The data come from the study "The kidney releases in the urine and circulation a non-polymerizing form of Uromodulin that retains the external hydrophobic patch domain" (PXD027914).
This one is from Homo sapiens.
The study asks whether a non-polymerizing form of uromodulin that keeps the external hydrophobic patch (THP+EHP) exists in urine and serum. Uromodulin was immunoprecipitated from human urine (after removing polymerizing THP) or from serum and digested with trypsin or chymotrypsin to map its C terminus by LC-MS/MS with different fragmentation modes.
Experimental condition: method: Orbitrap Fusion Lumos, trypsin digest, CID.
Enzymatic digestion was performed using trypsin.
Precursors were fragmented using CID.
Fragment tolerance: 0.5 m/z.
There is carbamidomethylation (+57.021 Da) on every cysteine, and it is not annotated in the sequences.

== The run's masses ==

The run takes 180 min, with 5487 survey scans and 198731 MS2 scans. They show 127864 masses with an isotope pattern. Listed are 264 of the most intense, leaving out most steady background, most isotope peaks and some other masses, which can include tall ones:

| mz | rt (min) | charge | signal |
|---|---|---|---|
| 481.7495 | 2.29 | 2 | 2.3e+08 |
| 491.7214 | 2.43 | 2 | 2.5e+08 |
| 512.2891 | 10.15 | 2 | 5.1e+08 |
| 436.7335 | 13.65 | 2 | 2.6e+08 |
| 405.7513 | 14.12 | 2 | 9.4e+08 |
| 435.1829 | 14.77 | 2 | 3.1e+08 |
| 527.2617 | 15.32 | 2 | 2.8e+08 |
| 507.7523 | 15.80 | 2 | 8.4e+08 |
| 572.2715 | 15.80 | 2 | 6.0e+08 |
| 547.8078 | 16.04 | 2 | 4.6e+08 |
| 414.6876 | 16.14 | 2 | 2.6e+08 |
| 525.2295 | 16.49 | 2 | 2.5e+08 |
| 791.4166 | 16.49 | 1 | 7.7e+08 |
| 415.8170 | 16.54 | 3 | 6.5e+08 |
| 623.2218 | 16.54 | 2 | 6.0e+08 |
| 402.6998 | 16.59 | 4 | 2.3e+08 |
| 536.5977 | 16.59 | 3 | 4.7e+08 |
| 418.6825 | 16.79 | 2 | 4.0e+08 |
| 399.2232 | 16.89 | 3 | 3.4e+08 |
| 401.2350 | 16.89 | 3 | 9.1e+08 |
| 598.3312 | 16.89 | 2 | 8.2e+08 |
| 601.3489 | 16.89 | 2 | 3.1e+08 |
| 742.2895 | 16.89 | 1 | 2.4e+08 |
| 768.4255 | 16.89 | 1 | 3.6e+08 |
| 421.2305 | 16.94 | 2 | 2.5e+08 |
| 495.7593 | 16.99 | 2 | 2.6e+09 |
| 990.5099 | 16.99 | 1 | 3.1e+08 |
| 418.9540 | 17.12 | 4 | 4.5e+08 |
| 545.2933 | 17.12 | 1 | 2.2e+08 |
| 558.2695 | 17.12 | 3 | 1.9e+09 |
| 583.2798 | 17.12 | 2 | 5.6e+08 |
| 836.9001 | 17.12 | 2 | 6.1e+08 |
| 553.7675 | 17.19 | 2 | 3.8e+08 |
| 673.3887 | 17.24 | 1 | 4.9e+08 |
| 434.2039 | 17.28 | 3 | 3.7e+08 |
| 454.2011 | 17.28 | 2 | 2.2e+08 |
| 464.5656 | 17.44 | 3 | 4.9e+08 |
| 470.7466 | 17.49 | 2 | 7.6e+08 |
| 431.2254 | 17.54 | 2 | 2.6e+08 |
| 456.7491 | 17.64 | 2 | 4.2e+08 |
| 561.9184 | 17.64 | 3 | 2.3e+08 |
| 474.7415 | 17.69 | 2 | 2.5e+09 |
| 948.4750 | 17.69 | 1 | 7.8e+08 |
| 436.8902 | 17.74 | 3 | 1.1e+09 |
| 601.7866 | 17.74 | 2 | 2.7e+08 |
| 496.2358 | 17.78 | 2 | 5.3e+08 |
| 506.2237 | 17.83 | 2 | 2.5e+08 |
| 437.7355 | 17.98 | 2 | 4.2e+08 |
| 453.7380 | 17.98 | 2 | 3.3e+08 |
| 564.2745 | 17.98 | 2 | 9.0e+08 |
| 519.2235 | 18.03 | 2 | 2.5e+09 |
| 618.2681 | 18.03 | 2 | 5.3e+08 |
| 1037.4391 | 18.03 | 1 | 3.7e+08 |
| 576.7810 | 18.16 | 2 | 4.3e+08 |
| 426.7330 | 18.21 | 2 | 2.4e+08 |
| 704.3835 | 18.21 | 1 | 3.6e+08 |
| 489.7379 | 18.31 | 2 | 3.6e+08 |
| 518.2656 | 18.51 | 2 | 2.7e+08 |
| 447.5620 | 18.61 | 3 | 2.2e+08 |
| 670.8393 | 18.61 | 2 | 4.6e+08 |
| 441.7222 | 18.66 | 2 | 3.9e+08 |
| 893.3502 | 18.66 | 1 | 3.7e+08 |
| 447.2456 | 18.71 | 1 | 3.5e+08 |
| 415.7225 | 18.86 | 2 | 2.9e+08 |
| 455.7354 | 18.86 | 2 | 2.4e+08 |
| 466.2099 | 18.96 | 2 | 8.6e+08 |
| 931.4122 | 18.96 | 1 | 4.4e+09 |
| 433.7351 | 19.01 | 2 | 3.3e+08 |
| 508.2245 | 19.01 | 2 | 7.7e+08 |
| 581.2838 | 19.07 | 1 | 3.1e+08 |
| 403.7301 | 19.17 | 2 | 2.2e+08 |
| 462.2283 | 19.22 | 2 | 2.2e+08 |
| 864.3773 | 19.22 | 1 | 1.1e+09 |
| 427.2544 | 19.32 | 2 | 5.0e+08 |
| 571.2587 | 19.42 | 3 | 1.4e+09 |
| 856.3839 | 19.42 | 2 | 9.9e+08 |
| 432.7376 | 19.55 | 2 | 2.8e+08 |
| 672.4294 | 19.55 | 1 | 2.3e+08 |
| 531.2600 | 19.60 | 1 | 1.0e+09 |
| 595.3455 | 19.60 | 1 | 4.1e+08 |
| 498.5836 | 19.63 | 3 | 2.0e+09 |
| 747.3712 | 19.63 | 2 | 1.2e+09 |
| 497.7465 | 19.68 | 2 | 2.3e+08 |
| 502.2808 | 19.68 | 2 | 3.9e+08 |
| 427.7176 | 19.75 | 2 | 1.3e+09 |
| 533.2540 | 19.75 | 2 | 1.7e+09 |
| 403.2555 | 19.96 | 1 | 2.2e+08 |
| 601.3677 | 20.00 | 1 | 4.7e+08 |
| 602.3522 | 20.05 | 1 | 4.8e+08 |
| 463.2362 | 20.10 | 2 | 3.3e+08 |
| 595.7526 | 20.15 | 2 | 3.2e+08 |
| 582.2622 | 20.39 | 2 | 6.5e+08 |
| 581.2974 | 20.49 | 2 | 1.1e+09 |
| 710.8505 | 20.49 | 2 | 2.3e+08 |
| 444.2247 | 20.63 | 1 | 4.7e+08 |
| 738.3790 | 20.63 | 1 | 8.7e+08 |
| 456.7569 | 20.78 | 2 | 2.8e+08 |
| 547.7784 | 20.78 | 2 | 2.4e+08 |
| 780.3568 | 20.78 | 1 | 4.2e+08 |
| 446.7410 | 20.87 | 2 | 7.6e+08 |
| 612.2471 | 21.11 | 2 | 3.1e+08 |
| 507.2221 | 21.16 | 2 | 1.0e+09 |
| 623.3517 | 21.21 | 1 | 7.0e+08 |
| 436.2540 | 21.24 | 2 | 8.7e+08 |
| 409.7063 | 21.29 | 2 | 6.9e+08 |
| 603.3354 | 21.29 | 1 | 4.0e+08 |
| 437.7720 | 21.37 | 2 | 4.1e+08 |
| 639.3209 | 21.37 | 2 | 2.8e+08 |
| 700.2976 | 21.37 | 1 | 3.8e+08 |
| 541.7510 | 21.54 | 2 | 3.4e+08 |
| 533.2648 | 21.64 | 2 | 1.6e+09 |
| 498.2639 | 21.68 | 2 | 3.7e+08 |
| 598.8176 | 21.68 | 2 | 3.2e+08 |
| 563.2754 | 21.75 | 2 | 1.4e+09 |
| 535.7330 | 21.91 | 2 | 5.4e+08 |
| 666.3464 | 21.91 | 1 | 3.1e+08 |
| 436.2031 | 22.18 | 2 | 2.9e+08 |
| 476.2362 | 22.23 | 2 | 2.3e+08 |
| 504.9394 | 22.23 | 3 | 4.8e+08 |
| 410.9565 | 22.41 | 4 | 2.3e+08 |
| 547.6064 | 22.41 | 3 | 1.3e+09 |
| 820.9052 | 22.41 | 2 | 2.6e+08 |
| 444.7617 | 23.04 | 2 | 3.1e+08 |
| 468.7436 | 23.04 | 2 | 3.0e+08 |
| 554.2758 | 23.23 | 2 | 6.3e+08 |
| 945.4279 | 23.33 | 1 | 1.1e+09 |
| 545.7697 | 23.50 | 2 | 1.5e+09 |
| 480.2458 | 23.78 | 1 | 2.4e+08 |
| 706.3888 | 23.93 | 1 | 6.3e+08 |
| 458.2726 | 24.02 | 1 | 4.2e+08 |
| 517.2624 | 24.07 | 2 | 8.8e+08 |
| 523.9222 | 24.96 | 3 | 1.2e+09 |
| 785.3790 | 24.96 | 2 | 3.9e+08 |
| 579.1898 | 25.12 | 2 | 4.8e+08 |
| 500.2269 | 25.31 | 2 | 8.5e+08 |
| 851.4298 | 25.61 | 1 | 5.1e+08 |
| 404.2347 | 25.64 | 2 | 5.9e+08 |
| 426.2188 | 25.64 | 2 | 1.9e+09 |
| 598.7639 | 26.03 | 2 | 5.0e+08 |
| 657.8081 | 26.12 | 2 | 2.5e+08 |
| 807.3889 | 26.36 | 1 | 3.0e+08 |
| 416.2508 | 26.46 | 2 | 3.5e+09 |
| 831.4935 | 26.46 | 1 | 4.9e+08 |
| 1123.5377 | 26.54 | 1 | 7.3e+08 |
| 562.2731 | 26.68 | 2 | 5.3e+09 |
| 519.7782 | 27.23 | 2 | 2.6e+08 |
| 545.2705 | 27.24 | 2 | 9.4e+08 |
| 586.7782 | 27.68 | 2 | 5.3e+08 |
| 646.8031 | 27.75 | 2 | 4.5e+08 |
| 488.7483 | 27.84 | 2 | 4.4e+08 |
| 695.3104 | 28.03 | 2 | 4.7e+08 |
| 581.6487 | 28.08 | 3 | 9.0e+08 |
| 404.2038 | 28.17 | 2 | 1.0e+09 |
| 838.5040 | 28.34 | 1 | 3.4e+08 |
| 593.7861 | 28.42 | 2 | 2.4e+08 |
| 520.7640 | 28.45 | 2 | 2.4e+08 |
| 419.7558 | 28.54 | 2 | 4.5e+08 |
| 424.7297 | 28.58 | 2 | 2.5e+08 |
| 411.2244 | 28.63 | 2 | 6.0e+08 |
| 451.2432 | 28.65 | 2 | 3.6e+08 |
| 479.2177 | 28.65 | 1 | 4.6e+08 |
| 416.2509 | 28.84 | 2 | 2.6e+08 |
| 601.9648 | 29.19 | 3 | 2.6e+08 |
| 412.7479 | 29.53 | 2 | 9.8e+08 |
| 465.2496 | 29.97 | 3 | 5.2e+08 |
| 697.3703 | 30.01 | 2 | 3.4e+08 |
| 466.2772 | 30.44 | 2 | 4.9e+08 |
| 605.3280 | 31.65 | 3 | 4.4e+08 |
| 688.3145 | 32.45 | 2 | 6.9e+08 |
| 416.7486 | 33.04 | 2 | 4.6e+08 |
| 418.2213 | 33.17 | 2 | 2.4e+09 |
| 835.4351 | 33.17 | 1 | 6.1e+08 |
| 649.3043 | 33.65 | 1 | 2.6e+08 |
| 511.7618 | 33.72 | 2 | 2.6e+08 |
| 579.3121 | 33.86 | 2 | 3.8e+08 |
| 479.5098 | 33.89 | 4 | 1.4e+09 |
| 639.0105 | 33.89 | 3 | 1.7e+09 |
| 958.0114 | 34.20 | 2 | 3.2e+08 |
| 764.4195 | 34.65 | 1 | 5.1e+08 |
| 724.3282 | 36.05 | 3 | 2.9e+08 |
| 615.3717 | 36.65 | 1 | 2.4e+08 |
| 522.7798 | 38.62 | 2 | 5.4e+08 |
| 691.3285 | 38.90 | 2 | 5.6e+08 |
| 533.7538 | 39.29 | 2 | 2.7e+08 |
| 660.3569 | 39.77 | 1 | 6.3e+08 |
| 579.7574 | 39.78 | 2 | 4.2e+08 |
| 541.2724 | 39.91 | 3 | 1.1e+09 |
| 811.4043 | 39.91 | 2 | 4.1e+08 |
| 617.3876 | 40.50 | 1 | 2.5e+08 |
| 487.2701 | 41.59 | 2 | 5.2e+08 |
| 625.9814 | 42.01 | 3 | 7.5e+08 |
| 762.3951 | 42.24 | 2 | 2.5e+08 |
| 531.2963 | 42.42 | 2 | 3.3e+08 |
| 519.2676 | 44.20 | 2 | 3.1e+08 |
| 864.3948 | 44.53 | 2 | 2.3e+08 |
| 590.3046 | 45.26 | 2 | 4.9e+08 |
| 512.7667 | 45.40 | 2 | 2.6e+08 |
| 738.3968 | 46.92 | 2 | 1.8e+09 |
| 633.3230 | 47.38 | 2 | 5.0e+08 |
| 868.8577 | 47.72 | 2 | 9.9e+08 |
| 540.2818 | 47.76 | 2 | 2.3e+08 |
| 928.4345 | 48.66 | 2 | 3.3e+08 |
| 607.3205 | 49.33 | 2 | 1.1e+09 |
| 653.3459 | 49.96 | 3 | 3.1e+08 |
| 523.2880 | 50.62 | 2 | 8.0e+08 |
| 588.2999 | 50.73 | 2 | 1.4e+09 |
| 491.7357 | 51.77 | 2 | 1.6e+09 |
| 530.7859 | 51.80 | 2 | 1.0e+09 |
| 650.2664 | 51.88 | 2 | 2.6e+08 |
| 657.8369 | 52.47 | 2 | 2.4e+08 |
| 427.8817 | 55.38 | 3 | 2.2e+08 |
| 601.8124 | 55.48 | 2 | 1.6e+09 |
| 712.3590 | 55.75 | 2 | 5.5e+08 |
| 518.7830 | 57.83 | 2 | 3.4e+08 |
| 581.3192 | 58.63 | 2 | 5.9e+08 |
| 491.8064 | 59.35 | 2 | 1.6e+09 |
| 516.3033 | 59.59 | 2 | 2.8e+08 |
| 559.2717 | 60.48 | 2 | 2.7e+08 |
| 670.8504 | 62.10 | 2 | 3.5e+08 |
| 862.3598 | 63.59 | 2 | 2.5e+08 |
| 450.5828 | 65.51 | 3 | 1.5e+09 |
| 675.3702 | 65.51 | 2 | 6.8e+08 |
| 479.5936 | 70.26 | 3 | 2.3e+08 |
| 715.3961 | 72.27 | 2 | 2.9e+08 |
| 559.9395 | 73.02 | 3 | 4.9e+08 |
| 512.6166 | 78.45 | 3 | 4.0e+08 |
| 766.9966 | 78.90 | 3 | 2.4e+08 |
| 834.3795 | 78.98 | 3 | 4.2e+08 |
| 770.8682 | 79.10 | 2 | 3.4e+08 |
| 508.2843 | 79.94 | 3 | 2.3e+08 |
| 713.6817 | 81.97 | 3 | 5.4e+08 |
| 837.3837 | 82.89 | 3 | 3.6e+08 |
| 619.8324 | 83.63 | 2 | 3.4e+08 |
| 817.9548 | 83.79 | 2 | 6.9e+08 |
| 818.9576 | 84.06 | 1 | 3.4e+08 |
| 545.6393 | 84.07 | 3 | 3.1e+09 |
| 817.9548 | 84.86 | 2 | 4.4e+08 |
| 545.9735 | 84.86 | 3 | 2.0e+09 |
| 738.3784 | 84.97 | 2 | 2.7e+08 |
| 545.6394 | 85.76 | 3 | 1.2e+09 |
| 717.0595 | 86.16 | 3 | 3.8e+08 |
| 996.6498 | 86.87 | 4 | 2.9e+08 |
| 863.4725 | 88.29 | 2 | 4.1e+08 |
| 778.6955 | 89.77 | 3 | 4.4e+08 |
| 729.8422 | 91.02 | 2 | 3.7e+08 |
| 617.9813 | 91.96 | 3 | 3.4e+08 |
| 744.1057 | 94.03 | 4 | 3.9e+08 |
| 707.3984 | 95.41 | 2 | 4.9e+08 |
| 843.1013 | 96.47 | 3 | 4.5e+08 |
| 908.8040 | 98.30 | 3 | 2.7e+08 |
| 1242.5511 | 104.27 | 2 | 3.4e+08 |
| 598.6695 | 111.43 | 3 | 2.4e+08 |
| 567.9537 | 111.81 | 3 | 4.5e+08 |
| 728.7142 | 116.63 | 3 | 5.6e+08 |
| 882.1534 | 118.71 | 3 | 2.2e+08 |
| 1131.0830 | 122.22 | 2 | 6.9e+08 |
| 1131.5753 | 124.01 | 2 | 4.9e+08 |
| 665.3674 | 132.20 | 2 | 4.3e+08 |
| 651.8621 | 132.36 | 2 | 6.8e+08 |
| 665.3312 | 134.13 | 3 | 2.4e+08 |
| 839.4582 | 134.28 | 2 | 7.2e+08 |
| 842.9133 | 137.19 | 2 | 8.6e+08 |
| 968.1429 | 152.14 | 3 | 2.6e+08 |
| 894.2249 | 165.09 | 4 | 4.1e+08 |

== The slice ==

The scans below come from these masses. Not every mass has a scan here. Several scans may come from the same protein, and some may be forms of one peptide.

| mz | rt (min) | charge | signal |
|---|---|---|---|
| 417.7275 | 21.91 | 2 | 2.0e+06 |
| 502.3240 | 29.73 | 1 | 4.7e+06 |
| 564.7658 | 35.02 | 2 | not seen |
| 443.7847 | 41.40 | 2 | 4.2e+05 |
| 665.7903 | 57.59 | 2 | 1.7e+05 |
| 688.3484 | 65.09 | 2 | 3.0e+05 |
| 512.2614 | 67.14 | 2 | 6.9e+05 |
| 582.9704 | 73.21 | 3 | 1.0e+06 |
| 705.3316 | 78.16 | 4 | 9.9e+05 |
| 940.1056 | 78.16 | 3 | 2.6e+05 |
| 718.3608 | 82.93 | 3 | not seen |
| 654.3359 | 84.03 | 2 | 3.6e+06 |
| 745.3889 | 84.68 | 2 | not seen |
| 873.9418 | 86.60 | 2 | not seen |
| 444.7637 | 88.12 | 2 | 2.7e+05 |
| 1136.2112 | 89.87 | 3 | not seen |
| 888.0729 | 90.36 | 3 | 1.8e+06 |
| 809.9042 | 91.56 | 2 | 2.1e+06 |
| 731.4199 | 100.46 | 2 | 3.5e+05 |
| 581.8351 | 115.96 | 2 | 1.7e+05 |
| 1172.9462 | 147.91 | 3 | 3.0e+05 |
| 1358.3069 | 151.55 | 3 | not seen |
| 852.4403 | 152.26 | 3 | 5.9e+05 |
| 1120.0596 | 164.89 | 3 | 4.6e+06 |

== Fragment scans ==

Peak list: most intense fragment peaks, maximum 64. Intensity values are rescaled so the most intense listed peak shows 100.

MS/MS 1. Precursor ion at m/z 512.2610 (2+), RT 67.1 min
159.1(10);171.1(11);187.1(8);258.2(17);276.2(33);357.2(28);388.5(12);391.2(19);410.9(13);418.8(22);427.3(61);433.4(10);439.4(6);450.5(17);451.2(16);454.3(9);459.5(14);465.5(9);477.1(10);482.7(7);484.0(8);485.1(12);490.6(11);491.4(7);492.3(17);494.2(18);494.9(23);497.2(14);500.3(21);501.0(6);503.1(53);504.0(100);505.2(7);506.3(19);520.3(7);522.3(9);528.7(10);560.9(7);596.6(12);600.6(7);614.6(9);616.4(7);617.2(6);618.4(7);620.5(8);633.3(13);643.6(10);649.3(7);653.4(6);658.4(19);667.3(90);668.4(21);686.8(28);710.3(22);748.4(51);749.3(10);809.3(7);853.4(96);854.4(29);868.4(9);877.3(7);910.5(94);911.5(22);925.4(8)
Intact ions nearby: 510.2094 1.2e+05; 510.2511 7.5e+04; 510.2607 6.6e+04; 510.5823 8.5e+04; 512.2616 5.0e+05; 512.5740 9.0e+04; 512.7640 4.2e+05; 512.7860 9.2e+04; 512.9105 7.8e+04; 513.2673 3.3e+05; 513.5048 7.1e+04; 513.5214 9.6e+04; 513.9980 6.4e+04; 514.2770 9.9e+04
Identified fragments: y(2) +EK 276.2; y(3) +D 391.2; y(5) +YL 667.3; y(6) +W 853.4; y(6)²⁺ 427.3; y(7) +G 910.5; b(2) +IG 171.1; b(3) +W 357.2; b(4) +Y 520.3; b(5) +L 633.3; b(6) +D 748.4; b(7) +E 877.3; y(5)-H2O 649.3; parent-H2O²⁺ 503.1; immonium W 159.1; y(5) isotope 668.4; b(6) isotope 749.3; y(6) isotope 854.4; y(7) isotope 911.5
Ranking:
#1 IGWYLDEK	99%
Protein: Formimidoyltransferase-cyclodeaminase (FTCD, O95954)

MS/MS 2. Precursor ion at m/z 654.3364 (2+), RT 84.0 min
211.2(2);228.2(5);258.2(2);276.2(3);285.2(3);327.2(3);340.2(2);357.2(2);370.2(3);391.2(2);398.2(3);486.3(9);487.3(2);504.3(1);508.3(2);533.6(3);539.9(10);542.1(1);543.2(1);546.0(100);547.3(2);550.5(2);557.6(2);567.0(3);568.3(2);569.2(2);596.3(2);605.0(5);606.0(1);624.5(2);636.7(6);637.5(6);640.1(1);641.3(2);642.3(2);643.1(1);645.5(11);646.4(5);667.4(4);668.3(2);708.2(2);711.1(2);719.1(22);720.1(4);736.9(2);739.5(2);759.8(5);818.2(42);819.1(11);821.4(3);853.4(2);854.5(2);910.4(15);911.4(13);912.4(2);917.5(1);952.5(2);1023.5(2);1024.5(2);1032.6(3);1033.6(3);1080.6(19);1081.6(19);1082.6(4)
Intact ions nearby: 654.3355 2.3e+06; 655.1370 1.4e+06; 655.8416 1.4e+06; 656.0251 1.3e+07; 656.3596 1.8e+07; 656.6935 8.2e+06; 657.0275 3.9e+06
Against scan 1, this peptide measures about 284.15 Da heavier. The peaks in common include scan 1's y(2), y(3), y(5), y(6) and y(7). Moved by the same mass: that scan's b(5) to 917.5 (b(8) here), b(6) to 1032.6 (b(9) here).
Identified fragments: y(2) +EK 276.2; y(3) +D 391.2; y(4) +L 504.3; y(5) +Y 667.4; y(6) +W 853.4; y(7) +G 910.4; y(9) +GI 1080.6; y(10)²⁺ +Q 605.0; b(2) +VQ 228.2; b(3) +G 285.2; b(4) +I 398.2; b(8) 917.5; b(9) +D 1032.6; y(4)-H2O 486.3; a(4) 370.2; parent-H2O²⁺ 645.5; y(5) isotope 668.3
Ranking:
#1 VQGIGWYLDEK	99%
Protein: Formimidoyltransferase-cyclodeaminase (FTCD, O95954)

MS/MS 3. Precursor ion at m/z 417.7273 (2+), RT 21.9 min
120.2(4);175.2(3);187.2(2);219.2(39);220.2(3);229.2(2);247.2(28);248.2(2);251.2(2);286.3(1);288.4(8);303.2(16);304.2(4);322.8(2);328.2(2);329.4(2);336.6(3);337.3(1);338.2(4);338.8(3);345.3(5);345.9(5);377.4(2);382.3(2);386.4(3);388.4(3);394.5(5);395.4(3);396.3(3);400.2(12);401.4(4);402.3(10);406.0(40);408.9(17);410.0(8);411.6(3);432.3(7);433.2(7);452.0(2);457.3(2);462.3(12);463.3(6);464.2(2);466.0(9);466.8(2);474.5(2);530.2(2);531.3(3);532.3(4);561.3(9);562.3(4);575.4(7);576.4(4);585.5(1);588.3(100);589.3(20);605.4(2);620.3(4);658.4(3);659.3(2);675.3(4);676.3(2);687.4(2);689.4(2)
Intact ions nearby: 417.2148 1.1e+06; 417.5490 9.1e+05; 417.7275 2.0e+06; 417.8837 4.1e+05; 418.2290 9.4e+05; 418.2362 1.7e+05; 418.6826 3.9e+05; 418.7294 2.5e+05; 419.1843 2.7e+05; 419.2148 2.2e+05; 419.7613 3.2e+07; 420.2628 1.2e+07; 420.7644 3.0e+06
Identified fragments: y(1) +R 175.2; y(3) +GA 303.2; y(4) +V 402.3; y(5) +E 531.3; y(6) +G 588.3; y(7) +V 687.4; b(2) +FV 247.2; b(5) +GEV 532.3; a(2) 219.2; a(6) 561.3; parent-H2O²⁺ 408.9
Ranking:
#1 FVGEVGAR	99%
Protein: Formimidoyltransferase-cyclodeaminase (FTCD, O95954)

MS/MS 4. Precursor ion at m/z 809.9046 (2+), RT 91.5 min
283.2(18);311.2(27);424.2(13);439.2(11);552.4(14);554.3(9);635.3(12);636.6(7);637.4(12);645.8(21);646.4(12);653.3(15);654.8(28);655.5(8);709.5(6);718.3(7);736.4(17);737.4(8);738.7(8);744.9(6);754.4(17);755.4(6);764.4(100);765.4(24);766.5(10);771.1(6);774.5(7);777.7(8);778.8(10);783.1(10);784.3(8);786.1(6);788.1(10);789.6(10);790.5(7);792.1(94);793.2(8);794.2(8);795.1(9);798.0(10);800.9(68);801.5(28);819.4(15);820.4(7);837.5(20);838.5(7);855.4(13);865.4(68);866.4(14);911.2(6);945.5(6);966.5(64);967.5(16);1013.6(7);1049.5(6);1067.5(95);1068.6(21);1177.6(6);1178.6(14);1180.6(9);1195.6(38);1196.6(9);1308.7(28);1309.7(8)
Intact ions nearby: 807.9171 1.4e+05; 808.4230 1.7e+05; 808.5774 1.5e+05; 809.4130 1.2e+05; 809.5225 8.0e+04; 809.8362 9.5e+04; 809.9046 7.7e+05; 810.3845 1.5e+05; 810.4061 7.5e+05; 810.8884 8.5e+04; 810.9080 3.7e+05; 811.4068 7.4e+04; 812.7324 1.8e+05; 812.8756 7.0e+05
Identified fragments: y(3) +YEK 439.2; y(4) +D 554.3; y(6) +PL 764.4; y(7) +T 865.4; y(8) +T 966.5; y(9) +T 1067.5; y(10) +Q 1195.6; y(11) +L 1308.7; y(11)²⁺ 654.8; b(2) +YF 311.2; b(3) +L 424.2; b(4) +Q 552.4; b(5) +T 653.3; b(6) +T 754.4; b(7) +T 855.4; b(10) +PLD 1180.6; y(9)-H2O 1049.5; y(10)-H2O 1177.6; y(10)-NH3 1178.6; b(5)-H2O 635.3; b(6)-H2O 736.4; b(7)-H2O 837.5; a(2) 283.2; parent-H2O²⁺ 800.9; b(6)-H2O isotope 737.4; b(6) isotope 755.4; y(6) isotope 765.4; y(7) isotope 866.4; y(8) isotope 967.5; y(9) isotope 1068.6; y(10) isotope 1196.6; y(11) isotope 1309.7
Ranking:
#1 YFLQTTTPLDYEK	99%
Protein: Protocadherin-1 (PCDH1, Q08174)

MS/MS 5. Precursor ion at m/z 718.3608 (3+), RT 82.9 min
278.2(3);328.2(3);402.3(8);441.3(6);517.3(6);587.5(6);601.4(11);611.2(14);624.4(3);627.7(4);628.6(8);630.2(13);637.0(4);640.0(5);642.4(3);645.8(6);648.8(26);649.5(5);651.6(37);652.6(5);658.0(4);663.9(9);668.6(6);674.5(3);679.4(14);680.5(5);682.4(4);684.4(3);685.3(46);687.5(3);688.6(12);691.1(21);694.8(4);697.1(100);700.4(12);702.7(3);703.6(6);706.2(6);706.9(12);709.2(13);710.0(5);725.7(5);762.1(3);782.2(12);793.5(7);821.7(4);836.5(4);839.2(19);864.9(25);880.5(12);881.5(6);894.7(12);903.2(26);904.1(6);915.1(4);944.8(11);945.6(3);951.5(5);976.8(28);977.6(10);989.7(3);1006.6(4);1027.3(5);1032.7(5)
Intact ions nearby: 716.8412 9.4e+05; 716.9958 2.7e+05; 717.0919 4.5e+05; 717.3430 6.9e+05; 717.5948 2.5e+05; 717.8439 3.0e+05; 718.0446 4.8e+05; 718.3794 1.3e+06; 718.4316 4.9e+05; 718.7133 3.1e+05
Identified fragments: y(4) 517.3; y(5) +L 630.2; y(6) +Y 793.5; y(7) +S 880.5; y(8) +A 951.5; y(10)²⁺ +RL 611.2; y(11)²⁺ +D 668.6; y(16)³⁺ 651.6; y(15)-H2O²⁺ 894.7; b(6)-H2O or y(17)³⁺ 685.3; y(7) isotope 881.5
Ranking:
#1 VTM(+15.99)QNLN(+0.98)DRLASYLENVR	45%
#2 VTM(+15.99)QN(+0.98)LNDRLASYLENVR	30%
#3 VTM(+15.99)Q(+0.98)NLNDRLASYLENVR	15%
Protein: Keratin, type I cytoskeletal 27 (KRT27, Q7Z3Y8) (or a close relative), a common contaminant

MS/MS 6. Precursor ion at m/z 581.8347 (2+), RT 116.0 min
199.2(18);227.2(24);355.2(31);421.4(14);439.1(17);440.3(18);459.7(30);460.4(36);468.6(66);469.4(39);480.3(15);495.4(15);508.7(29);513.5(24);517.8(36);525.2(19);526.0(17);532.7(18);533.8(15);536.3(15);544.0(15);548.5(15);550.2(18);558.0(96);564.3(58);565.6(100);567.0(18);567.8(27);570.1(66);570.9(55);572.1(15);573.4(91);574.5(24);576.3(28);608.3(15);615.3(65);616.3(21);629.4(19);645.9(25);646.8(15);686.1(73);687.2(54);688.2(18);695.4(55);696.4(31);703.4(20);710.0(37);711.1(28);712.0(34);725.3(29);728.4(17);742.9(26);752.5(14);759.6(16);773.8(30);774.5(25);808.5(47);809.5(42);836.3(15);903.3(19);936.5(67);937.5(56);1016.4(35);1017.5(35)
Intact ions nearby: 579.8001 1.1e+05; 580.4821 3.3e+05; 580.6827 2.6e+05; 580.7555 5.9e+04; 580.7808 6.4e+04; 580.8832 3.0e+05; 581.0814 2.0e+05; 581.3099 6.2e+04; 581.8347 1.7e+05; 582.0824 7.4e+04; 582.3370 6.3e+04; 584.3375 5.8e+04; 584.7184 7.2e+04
Identified fragments: y(3) +WFK 480.3; y(4) +Q 608.3; y(5) +S 695.4; y(6) +L 808.5; y(7) +Q 936.5; b(2) +IL 227.2; b(3) +Q 355.2; b(8) 1016.4; a(2) 199.2; a(4) 440.3; y(5) isotope 696.4
Ranking:
#1 ILQLSQWFK	99%
Protein: Prostaglandin reductase 2 (PTGR2, Q8N8N7)

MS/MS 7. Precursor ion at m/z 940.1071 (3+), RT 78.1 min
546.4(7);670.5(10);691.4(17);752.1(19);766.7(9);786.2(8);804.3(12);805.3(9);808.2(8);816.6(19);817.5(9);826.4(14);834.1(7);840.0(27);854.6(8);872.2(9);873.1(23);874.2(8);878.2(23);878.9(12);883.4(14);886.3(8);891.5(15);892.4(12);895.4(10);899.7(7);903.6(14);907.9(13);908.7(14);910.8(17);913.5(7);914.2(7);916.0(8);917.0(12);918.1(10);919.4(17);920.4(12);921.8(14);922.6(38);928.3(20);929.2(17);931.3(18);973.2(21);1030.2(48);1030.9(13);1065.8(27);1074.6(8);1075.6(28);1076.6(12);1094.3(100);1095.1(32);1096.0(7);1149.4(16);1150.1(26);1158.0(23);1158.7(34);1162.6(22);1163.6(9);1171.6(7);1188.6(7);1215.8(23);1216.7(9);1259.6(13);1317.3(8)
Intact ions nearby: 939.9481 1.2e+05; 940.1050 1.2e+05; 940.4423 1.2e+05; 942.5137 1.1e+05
Identified fragments: y(7) 826.4; y(9)²⁺ +HQ 546.4; y(12)²⁺ +YTF 752.1; y(13)²⁺ +E 816.6; y(14)²⁺ +I 873.1; y(16)²⁺ +AE 973.2; y(17)²⁺ +N(+0.98) 1030.2; y(19)²⁺ +GA 1094.3; y(20)²⁺ +Q 1158.7; y(22)²⁺ +SD 1259.6; y(23)²⁺ +D 1317.3; y(9)-NH3 or b(11) 1074.6
Ranking:
#1 ANDSDQGAN(+0.98)AEIEYTFHQAPEVVRR	60%
#2 ANDSDQ(+0.98)GANAEIEYTFHQAPEVVRR	20%
#3 AN(+0.98)DSDQGANAEIEYTFHQAPEVVRR	15%
Protein: Protocadherin-1 (PCDH1, Q08174)

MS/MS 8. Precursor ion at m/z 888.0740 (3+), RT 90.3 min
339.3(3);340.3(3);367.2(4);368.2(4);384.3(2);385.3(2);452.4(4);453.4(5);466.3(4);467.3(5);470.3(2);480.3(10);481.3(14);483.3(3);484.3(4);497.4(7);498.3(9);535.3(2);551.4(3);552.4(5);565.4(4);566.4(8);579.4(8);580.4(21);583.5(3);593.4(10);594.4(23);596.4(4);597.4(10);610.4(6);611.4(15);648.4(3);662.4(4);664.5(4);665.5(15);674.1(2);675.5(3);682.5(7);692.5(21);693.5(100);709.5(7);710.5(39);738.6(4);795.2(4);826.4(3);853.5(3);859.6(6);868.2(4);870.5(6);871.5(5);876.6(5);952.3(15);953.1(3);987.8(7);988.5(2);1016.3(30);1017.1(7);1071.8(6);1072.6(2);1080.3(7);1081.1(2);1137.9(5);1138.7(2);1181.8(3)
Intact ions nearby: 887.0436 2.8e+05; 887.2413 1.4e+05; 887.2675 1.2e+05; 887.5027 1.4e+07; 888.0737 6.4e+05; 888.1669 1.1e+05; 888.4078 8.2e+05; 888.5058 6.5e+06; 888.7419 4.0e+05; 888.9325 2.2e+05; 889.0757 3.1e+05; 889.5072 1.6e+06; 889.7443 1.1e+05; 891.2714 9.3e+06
Identified fragments: y(12)²⁺ 738.6; y(14)²⁺ +EI 859.6; y(15)³⁺ +A 597.4; y(16)²⁺ +N(+0.98) 952.3; y(18)²⁺ +GA 1016.3; y(21)²⁺ +SDQ 1181.8; b(12)²⁺ 594.4; y(4)-H2O 484.3
Ranking:
#1 ANDSDQGAN(+0.98)AEIEYTFHQAPEVVR	35%
#2 ANDSDQGANAEIEYTFHQ(+0.98)APEVVR	25%
#3 ANDSDQ(+0.98)GANAEIEYTFHQAPEVVR	5%
#4 something else	35%
Protein: Protocadherin-1 (PCDH1, Q08174), if the peptide is right

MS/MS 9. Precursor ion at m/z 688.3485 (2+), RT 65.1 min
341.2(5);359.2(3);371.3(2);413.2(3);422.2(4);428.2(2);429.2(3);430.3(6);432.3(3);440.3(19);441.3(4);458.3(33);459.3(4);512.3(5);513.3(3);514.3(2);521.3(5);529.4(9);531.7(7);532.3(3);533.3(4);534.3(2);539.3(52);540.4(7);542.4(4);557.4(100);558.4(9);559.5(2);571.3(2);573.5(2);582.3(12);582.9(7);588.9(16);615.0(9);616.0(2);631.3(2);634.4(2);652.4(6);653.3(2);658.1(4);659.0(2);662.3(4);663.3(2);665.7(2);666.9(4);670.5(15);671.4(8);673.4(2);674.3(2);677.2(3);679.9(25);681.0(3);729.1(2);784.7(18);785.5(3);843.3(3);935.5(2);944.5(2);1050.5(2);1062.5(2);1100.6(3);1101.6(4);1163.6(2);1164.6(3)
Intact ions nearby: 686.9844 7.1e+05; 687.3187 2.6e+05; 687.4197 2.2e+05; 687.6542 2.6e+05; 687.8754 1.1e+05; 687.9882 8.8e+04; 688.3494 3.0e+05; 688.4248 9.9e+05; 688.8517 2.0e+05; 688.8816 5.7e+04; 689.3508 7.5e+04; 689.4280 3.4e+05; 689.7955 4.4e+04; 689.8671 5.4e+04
Identified fragments: y(3) +RQE 432.3; y(4) +T 533.3; y(5) +E 662.3; y(8) +DCL 1050.5; y(9) +L 1163.6; y(9)²⁺ 582.3; b(7) 843.3; b(8) +T 944.5; b(9) +R 1100.6; b(10)²⁺ +Q 615.0; a(4) 413.2; y(5) isotope 663.3
Ranking:
#1 LVLDCLETRQE	90%
Protein: Formimidoyltransferase-cyclodeaminase (FTCD, O95954)

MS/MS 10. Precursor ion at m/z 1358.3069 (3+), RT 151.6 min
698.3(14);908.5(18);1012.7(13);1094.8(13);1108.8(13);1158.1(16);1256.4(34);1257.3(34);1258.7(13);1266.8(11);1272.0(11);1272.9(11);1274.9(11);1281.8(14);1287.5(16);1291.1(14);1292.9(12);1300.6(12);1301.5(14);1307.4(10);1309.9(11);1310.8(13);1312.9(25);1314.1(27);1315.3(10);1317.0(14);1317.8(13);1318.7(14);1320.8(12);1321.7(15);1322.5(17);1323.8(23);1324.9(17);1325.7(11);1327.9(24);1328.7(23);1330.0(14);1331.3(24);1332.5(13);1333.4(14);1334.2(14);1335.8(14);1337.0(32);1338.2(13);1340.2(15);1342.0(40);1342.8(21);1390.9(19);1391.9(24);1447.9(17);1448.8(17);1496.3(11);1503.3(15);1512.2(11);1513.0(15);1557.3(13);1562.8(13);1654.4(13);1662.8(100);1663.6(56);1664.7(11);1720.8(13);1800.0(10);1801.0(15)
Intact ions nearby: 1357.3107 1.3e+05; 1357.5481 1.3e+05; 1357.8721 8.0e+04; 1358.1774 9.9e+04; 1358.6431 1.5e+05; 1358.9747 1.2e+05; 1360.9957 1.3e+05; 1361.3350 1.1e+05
Identified fragments: y(5) 698.3; y(7) +PL 908.5; y(10) +WTQ 1323.8; y(16)²⁺ 1012.7; y(18)²⁺ +QY 1158.1; y(20)²⁺ +PV 1256.4; y(22)²⁺ +GN 1342.0; y(24)²⁺ +LV 1447.9; y(25)²⁺ +Q(+0.98) 1512.2; y(28)²⁺ +PGF 1662.8; y(29)²⁺ +D 1720.8; b(12) 1391.9; b(13) +G 1448.8; b(14) +N 1562.8; y(10) isotope 1324.9
Ranking:
#1 VNLFCDPGFQ(+0.98)LVGNPVQYCLNQGQWTQPLPHCER	30%
#2 VNLFCDPGFQLVGN(+0.98)PVQYCLNQGQWTQPLPHCER	15%
#3 VNLFCDPGFQLVGNPVQYCLNQGQWTQ(+0.98)PLPHCER	10%
#4 VNLFCDPGFQLVGNPVQYCLN(+0.98)QGQWTQPLPHCER	10%
#5 something else	35%
Protein: Sushi, von Willebrand factor type A, EGF and pentraxin domain-containing protein 1 (SVEP1, Q4LDE5), if the peptide is right

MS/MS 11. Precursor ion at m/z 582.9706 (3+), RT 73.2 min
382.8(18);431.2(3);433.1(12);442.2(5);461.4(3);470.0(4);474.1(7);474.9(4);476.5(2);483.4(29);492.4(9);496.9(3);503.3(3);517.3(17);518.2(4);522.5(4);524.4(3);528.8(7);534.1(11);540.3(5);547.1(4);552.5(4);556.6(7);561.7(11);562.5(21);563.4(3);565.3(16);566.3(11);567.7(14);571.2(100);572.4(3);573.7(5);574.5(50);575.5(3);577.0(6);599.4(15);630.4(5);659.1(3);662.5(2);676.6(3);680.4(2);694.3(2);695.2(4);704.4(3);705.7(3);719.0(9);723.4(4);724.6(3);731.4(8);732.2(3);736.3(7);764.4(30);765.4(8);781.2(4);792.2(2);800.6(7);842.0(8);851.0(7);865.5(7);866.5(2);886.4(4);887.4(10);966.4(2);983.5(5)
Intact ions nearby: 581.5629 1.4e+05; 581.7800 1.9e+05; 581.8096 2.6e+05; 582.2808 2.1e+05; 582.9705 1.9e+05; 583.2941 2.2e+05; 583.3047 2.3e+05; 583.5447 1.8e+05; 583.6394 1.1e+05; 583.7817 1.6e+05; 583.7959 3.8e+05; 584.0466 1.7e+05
Compared with scan 4, this peptide measures about 128.10 Da heavier. Shared peaks include scan 4's y(6). Moved by the same mass: that scan's b(3) to 552.5 (b(4) here), b(4) to 680.4 (b(5) here), b(7) to 983.5 (b(8) here).
Identified fragments: y(6) 764.4; y(6)²⁺ 382.8; b(4) 552.5; b(5) +Q 680.4; b(8) +TTT 983.5; b(8)²⁺ 492.4; y(7)²⁺ or b(7)-H2O²⁺ 433.1; y(6) isotope 765.4
Ranking:
#1 KYFLQTTTPLDYEK	99%
Protein: Protocadherin-1 (PCDH1, Q08174)

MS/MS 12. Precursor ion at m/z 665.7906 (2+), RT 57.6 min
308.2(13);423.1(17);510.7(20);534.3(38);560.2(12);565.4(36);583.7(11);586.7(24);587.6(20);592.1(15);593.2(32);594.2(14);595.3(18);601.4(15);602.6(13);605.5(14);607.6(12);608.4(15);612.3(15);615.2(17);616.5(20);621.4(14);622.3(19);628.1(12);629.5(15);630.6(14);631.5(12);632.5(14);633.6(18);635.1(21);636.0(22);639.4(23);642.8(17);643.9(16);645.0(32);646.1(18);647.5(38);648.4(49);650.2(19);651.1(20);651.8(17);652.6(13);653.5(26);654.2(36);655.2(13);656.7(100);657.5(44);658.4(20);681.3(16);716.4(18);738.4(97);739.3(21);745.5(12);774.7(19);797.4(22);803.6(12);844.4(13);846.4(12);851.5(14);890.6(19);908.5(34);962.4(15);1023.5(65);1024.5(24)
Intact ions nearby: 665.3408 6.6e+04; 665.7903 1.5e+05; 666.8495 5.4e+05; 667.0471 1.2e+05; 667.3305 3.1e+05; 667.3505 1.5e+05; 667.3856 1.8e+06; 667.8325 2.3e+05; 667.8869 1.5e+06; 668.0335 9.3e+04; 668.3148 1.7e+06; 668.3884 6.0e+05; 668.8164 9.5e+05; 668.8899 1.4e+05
Identified fragments: y(5) 534.3; y(6) +F 681.3; y(7) +G 738.4; y(8) +L 851.5; y(9) +G 908.5; y(10) +D 1023.5; b(2) +FC 308.2; b(3) +D 423.1; b(5) +GL 593.2; b(6) +G 650.2; b(7) +F 797.4; parent-H2O²⁺ 656.7; b(5) isotope 594.2; y(7) isotope 739.3; y(10) isotope 1024.5
Ranking:
#1 FCDGLGFGDNTK	99%
Protein: Glycerol-3-phosphate dehydrogenase [NAD(+)], cytoplasmic (GPD1, P21695)

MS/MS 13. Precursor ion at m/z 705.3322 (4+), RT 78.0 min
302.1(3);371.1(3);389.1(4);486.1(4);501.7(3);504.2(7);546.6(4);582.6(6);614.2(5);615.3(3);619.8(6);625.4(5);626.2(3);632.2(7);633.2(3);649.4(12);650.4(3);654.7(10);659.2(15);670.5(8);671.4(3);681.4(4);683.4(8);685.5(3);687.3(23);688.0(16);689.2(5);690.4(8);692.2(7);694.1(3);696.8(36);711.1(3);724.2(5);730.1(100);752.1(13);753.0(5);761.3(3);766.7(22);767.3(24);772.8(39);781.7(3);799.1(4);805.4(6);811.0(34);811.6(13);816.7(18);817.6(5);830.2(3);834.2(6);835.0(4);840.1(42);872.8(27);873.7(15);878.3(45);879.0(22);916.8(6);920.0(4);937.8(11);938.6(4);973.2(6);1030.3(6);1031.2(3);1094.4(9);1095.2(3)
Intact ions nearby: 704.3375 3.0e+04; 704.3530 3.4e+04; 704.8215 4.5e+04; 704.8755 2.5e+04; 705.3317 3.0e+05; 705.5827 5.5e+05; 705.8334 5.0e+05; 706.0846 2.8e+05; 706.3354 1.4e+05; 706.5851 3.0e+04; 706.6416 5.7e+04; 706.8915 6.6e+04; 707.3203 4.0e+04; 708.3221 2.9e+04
Identified fragments: y(12)²⁺ 752.1; y(13)²⁺ +E 816.7; y(15)²⁺ +EI 937.8; y(16)²⁺ +A 973.2; y(16)³⁺ 649.4; y(17)³⁺ +N 687.3; y(19)²⁺ +GA 1094.4; y(19)³⁺ 730.1; y(20)³⁺ +Q 772.8; y(21)³⁺ +D 811.0; y(22)³⁺ +S 840.1; y(23)³⁺ +D 878.3; b(3) +AN(+0.98)D 302.1; b(4) +S 389.1; b(5) +D 504.2; b(6) +Q 632.2; b(7) +G 689.2; b(13)²⁺ 659.2; b(4)-H2O 371.1; b(5)-H2O 486.1; b(6)-H2O 614.2; b(6) isotope 633.2
Ranking:
#1 AN(+0.98)DSDQGANAEIEYTFHQAPEVVRR	95%
Protein: Protocadherin-1 (PCDH1, Q08174)

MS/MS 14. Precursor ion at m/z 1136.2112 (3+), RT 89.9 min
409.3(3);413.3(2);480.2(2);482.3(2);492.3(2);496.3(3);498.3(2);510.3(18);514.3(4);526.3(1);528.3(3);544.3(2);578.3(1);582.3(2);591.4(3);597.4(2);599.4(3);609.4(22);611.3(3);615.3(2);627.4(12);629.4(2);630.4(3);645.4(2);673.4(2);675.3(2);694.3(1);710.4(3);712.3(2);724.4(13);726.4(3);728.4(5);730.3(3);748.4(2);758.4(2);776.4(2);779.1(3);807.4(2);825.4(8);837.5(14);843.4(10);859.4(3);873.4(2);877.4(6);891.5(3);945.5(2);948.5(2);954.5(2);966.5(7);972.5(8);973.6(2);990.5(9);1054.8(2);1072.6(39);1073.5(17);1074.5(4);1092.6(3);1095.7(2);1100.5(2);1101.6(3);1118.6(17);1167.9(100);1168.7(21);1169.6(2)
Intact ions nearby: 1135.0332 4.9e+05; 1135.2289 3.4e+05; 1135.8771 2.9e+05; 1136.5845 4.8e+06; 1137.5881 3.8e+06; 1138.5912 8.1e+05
Identified fragments: y(5) 591.4; y(7) +SF 825.4; y(7)²⁺ 413.3; y(9) +IY 1101.6; b(11)²⁺ 630.4; y(7)-H2O 807.4; a(10) 1118.6
Ranking:
#1 EGLEIVKM(+15.99)VMISLEGEDGLDEIYSFSESLR selected as M+2	25%
#2 EGLEIVKMVM(+15.99)ISLEGEDGLDEIYSFSESLR selected as M+2	15%
#3 GLNQDSTDSKTLQEQM(+15.99)DELLQQCFLHALK	15%
#4 something else	45%
Protein: X-ray repair cross-complementing protein 5 (XRCC5, P13010), if the peptide is right

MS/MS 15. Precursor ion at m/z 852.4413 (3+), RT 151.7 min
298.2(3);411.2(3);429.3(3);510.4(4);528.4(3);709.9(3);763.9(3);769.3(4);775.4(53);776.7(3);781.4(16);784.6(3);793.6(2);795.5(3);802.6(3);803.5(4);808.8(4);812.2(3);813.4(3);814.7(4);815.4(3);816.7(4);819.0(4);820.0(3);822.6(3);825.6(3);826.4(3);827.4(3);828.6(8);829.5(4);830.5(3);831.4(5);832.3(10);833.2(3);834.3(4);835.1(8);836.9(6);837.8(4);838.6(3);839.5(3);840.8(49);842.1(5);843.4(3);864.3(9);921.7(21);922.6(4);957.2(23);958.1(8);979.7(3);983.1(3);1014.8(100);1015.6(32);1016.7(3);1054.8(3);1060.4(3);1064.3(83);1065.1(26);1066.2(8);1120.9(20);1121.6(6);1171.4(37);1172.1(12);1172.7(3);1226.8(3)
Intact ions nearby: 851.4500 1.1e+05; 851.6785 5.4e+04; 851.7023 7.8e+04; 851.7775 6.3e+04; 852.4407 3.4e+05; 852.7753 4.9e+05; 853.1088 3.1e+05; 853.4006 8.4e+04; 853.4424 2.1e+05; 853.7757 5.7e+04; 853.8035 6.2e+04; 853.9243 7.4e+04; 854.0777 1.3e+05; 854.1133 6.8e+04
Identified fragments: y(13)²⁺ 763.9; y(14)²⁺ +E 828.6; y(15)²⁺ +A 864.3; y(16)²⁺ +D 921.7; y(17)²⁺ +A 957.2; y(18)²⁺ +D 1014.8; y(19)²⁺ +V 1064.3; y(20)²⁺ +L 1120.9; y(21)²⁺ +T 1171.4; y(21)³⁺ 781.4; b(4) 429.3; b(5) +V 528.4; y(7)-NH3 843.4; b(3)-H2O 298.2; b(4)-H2O 411.2; b(5)-H2O 510.4
Ranking:
#1 LTTLVDADAEAFTAYLEAM(+15.99)RLPK	90%
Protein: Formimidoyltransferase-cyclodeaminase (FTCD, O95954)

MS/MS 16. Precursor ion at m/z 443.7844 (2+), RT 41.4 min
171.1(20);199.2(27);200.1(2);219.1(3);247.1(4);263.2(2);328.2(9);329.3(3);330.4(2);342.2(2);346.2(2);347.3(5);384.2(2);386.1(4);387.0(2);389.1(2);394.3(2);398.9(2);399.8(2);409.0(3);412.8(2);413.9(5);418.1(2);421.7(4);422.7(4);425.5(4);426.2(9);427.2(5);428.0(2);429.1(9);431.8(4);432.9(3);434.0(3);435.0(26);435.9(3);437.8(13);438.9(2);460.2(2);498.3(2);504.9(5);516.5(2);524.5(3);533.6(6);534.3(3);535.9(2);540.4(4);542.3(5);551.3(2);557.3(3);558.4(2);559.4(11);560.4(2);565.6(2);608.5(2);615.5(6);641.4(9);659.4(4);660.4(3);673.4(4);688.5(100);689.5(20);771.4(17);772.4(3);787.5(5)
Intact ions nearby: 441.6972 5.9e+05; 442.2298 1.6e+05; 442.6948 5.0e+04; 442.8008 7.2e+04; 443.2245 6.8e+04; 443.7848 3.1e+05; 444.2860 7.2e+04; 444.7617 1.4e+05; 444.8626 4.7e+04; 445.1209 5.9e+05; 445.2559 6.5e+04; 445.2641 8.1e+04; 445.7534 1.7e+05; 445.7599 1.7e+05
Identified fragments: y(3) +TVK 347.3; y(5) +LV 559.4; y(6) +E 688.5; y(7) +V 787.5; b(2) +VV 199.2; b(3) +E 328.2; b(5) +LV 540.4; b(6) +T 641.4; y(5)-NH3 542.3; a(2) 171.1; parent-H2O²⁺ 435.0; y(5) isotope 560.4; y(6) isotope 689.5
Ranking:
#1 VVELVTVK	95%
Protein: Renin receptor (ATP6AP2, O75787)

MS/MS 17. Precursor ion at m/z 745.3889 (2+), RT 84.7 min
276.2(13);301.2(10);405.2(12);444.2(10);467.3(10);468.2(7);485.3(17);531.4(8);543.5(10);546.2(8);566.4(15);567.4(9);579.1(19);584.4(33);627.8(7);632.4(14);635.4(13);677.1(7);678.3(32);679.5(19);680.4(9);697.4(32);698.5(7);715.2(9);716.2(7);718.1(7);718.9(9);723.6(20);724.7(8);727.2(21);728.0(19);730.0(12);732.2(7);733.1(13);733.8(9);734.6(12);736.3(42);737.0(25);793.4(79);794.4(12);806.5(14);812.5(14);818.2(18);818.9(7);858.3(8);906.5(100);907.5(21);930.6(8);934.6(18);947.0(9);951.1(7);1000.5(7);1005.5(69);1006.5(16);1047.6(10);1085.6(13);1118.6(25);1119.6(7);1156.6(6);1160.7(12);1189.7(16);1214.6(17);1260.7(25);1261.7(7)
Identified fragments: y(2) +TR 276.2; y(3) +E 405.2; y(5) +CL 678.3; y(6) +D 793.4; y(7) +L 906.5; y(8) +V 1005.5; y(9) +L 1118.6; y(10) +A 1189.7; y(11) +A 1260.7; b(3) +TQA 301.2; b(5) +AL 485.3; b(6) +V 584.4; b(7) +L 697.4; b(8) +D 812.5; b(10) +CL 1085.6; b(11) +E 1214.6; b(5)-H2O 467.3; b(6)-H2O 566.4; parent-H2O²⁺ 736.3; b(7) isotope 698.5; y(6) isotope 794.4; y(7) isotope 907.5; y(8) isotope 1006.5; y(9) isotope 1119.6; y(11) isotope 1261.7
Ranking:
#1 TQAALVLDCLETR	99%
Protein: Formimidoyltransferase-cyclodeaminase (FTCD, O95954)

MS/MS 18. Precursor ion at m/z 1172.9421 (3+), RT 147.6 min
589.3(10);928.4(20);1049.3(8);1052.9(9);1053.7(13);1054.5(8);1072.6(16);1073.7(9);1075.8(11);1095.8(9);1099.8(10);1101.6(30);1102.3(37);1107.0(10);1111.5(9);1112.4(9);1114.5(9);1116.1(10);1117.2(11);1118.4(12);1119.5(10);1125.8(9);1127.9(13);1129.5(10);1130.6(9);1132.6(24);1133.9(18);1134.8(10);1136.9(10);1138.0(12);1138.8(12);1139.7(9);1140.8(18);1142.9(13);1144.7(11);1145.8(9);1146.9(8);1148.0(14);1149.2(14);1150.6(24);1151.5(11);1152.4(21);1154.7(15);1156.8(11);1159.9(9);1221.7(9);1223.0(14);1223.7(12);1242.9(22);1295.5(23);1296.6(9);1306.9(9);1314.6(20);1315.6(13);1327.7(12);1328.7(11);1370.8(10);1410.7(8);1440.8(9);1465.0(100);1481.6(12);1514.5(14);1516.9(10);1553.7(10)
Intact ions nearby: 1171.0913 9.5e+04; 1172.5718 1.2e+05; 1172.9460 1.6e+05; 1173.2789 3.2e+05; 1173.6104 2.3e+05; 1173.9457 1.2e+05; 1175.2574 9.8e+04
Identified fragments: y(8) 928.4; y(10) +GF 1132.6; y(11) +Y 1295.5; y(12) +D 1410.7; y(23)²⁺ 1223.0; y(27)²⁺ 1465.0; y(28)²⁺ +V 1514.5; b(5) 589.3; b(9) 1072.6; b(21)²⁺ 1111.5; b(23)²⁺ +YG 1221.7; y(13) or b(13) 1481.6; b(9) isotope 1073.7; y(11) isotope 1296.6
Ranking:
#1 VVYKVPEEQPPNTLIGSLAADYGFPDVGHLYK	90%
Protein: Protocadherin-1 (PCDH1, Q08174)

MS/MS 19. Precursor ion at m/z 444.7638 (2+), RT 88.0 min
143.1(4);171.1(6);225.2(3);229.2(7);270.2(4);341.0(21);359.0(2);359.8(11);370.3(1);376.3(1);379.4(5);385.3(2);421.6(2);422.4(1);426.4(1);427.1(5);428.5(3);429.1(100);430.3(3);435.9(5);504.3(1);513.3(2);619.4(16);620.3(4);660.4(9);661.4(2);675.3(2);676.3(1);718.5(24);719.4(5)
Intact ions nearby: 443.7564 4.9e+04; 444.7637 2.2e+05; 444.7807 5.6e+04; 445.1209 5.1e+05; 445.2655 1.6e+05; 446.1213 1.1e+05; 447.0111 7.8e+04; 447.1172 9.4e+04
Identified fragments: y(2) +PL 229.2; y(3) +F 376.3; y(5) +DK 619.4; y(6) +V 718.5; y(6)²⁺ 359.8; b(2) +GL 171.1; b(3) +V 270.2; b(5) +DK 513.3; b(6) +F 660.4; b(7)²⁺ +P 379.4; a(2) 143.1; parent-H2O²⁺ 435.9; y(5) isotope 620.3; b(6) isotope 661.4; y(6) isotope 719.4
Ranking:
#1 GLVDKFPL	99%
Protein: Glycerol-3-phosphate dehydrogenase [NAD(+)], cytoplasmic (GPD1, P21695)

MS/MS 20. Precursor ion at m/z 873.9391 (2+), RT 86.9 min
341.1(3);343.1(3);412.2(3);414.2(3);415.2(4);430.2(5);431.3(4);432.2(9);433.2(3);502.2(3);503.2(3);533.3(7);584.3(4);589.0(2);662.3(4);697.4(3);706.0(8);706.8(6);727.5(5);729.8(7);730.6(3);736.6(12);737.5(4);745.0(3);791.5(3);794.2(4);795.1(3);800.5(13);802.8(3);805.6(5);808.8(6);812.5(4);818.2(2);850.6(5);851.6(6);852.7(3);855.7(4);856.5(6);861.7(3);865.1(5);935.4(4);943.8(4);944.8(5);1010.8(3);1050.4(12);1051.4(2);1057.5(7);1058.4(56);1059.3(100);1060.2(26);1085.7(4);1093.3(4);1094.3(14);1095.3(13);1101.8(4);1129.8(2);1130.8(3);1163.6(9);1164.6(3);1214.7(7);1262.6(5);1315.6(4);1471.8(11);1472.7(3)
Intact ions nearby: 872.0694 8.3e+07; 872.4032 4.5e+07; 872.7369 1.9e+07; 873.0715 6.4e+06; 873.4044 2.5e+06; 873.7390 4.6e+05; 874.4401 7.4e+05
Compared with scan 17, the neutral mass is about 257.10 Da heavier. Shared peaks include scan 17's b(6), b(7), b(8), b(10) and b(11). Shifted by that mass: scan 17's y(2) to 533.3 (y(4) here), y(3) to 662.3 (y(5) here), y(5) to 935.4 (y(7) here), y(6) to 1050.4 (y(8) here), y(7) to 1163.6 (y(9) here).
Identified fragments: y(3) +RQE 432.2; y(4) +T 533.3; y(5) +E 662.3; y(7) +CL 935.4; y(8) +D 1050.4; y(9) +L 1163.6; y(10) +V 1262.6; b(6) 584.3; b(7) +L 697.4; b(8) +D 812.5; b(10) +CL 1085.7; b(11) +E 1214.7; b(12) +T 1315.6; b(13) +R 1471.8; b(13)²⁺ 736.6; b(14)²⁺ +Q 800.5; y(3)-H2O 414.2; y(3)-NH3 415.2; parent-H2O²⁺ 865.1; y(3) isotope 433.2; y(8) isotope 1051.4; y(9) isotope 1164.6; b(13) isotope 1472.7
Ranking:
#1 TQAALVLDCLETRQE	99%
Protein: Formimidoyltransferase-cyclodeaminase (FTCD, O95954)

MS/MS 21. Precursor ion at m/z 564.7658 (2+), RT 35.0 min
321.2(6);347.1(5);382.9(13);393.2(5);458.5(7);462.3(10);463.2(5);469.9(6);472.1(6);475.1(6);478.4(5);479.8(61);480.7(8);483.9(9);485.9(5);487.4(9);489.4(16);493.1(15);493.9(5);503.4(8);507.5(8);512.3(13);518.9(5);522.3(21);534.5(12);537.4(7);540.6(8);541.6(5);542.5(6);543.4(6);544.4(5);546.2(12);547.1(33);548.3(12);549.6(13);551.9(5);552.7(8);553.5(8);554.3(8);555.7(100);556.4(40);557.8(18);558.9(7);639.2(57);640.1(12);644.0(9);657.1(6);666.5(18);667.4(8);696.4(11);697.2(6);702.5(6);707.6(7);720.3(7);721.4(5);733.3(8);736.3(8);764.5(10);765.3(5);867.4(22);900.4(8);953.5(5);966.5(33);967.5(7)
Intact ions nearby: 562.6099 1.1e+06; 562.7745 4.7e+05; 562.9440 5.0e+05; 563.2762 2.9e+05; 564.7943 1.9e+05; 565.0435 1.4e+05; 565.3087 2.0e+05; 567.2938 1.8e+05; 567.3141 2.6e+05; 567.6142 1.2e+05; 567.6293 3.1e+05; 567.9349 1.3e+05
Identified fragments: y(4) 393.2; y(5) +Y 556.4; y(8) +KTD 900.4; b(4) 458.5; b(6) +DY 736.3; b(7) +M 867.4; b(8) +V 966.5; b(8)²⁺ 483.9; parent-H2O²⁺ 555.7; b(8) isotope 967.5
Ranking:
#1 IDKTDYMVGS	99%
Protein: Rho GDP-dissociation inhibitor 1 (ARHGDIA, P52565)

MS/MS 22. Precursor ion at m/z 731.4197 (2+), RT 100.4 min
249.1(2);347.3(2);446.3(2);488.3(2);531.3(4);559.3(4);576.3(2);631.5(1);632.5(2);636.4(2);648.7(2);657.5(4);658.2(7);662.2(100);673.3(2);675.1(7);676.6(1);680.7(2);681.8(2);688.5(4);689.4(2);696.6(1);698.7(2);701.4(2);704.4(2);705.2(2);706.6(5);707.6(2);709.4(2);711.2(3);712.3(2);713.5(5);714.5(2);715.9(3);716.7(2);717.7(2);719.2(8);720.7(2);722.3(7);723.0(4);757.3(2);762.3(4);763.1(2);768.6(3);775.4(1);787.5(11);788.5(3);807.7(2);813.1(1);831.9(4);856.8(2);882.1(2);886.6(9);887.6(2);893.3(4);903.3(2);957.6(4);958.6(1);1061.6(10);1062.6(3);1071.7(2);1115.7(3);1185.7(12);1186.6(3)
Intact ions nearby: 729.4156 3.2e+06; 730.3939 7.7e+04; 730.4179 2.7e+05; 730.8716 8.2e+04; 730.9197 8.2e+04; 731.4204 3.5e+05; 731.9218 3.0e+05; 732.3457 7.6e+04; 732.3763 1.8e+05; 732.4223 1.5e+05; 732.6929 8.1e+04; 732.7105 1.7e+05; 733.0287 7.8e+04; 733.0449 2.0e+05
Relative to scan 16, the neutral mass is about 575.27 Da heavier. Recurring here: scan 16's y(3), y(6) and y(7). Moved by the same mass: that scan's b(3) to 903.3 (b(9) here), b(5) to 1115.7 (b(11) here).
Identified fragments: y(3) +TVK 347.3; y(4) +V 446.3; y(6) +EL 688.5; y(7) +V 787.5; y(8) +V 886.6; y(9) +A 957.6; y(12) +GGN 1185.7; b(9) 903.3; b(11) +LV 1115.7; b(5)-NH3 488.3; b(7)-NH3 658.2; a(2) 249.1; y(6) isotope 689.4; y(7) isotope 788.5; y(8) isotope 887.6; y(9) isotope 958.6; y(12) isotope 1186.6
Ranking:
#1 LYGGNAVVELVTVK	99%
Protein: Renin receptor (ATP6AP2, O75787)

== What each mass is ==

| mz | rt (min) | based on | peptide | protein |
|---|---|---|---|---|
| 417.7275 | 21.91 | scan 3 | FVGEVGAR | FTCD |
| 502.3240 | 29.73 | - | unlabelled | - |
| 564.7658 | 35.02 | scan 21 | IDKTDYMVGS | ARHGDIA |
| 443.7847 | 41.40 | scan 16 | VVELVTVK | ATP6AP2 |
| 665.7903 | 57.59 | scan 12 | FCDGLGFGDNTK | GPD1 |
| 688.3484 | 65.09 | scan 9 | LVLDCLETRQE | FTCD |
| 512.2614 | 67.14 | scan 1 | IGWYLDEK | FTCD |
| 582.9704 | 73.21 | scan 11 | KYFLQTTTPLDYEK | PCDH1 |
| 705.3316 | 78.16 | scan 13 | AN(+0.98)DSDQGANAEIEYTFHQAPEVVRR | PCDH1 |
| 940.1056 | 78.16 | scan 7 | ANDSDQGAN(+0.98)AEIEYTFHQAPEVVRR (site uncertain) | PCDH1 |
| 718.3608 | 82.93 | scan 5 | VTM(+15.99)QNLN(+0.98)DRLASYLENVR (site uncertain) | KRT27 (or a close relative), a contaminant |
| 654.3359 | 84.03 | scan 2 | VQGIGWYLDEK | FTCD |
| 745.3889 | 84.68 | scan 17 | TQAALVLDCLETR | FTCD |
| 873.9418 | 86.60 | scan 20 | TQAALVLDCLETRQE | FTCD |
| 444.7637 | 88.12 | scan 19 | GLVDKFPL | GPD1 |
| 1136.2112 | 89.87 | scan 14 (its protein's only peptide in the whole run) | EGLEIVKM(+15.99)VMISLEGEDGLDEIYSFSESLR selected as M+2 (only a guess) | XRCC5, if the peptide is right (rests on one peptide) |
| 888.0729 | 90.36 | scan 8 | ANDSDQGAN(+0.98)AEIEYTFHQAPEVVR (only a guess) | PCDH1, if the peptide is right |
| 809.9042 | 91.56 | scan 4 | YFLQTTTPLDYEK | PCDH1 |
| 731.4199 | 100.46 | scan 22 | LYGGNAVVELVTVK | ATP6AP2 |
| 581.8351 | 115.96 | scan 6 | ILQLSQWFK | PTGR2 |
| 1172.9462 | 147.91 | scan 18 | VVYKVPEEQPPNTLIGSLAADYGFPDVGHLYK | PCDH1 |
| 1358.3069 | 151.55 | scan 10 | VNLFCDPGFQ(+0.98)LVGNPVQYCLNQGQWTQPLPHCER (only a guess) | SVEP1, if the peptide is right |
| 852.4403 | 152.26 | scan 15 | LTTLVDADAEAFTAYLEAM(+15.99)RLPK | FTCD |
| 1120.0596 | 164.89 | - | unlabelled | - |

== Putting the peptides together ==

- Scans 1, 2, 3, 9, 15, 17 and 20: 7 peptides of Formimidoyltransferase-cyclodeaminase (FTCD, O95954). These scans cover residues 219-229, 343-350, 405-427 and 527-541 of its 541 residues.
- Scans 4, 7, 11, 13 and 18: 4 peptides of Protocadherin-1 (PCDH1, Q08174). These scans cover residues 60-91, 304-328 and 455-468 of its 1060 residues. Scan 8 may belong here too.
- Scans 12 and 19: 2 peptides of Glycerol-3-phosphate dehydrogenase [NAD(+)], cytoplasmic (GPD1, P21695). These scans cover residues 213-224 and 314-321 of its 349 residues.
- Scans 16 and 22: 2 peptides of Renin receptor (ATP6AP2, O75787). These scans cover residues 254-267 of its 350 residues.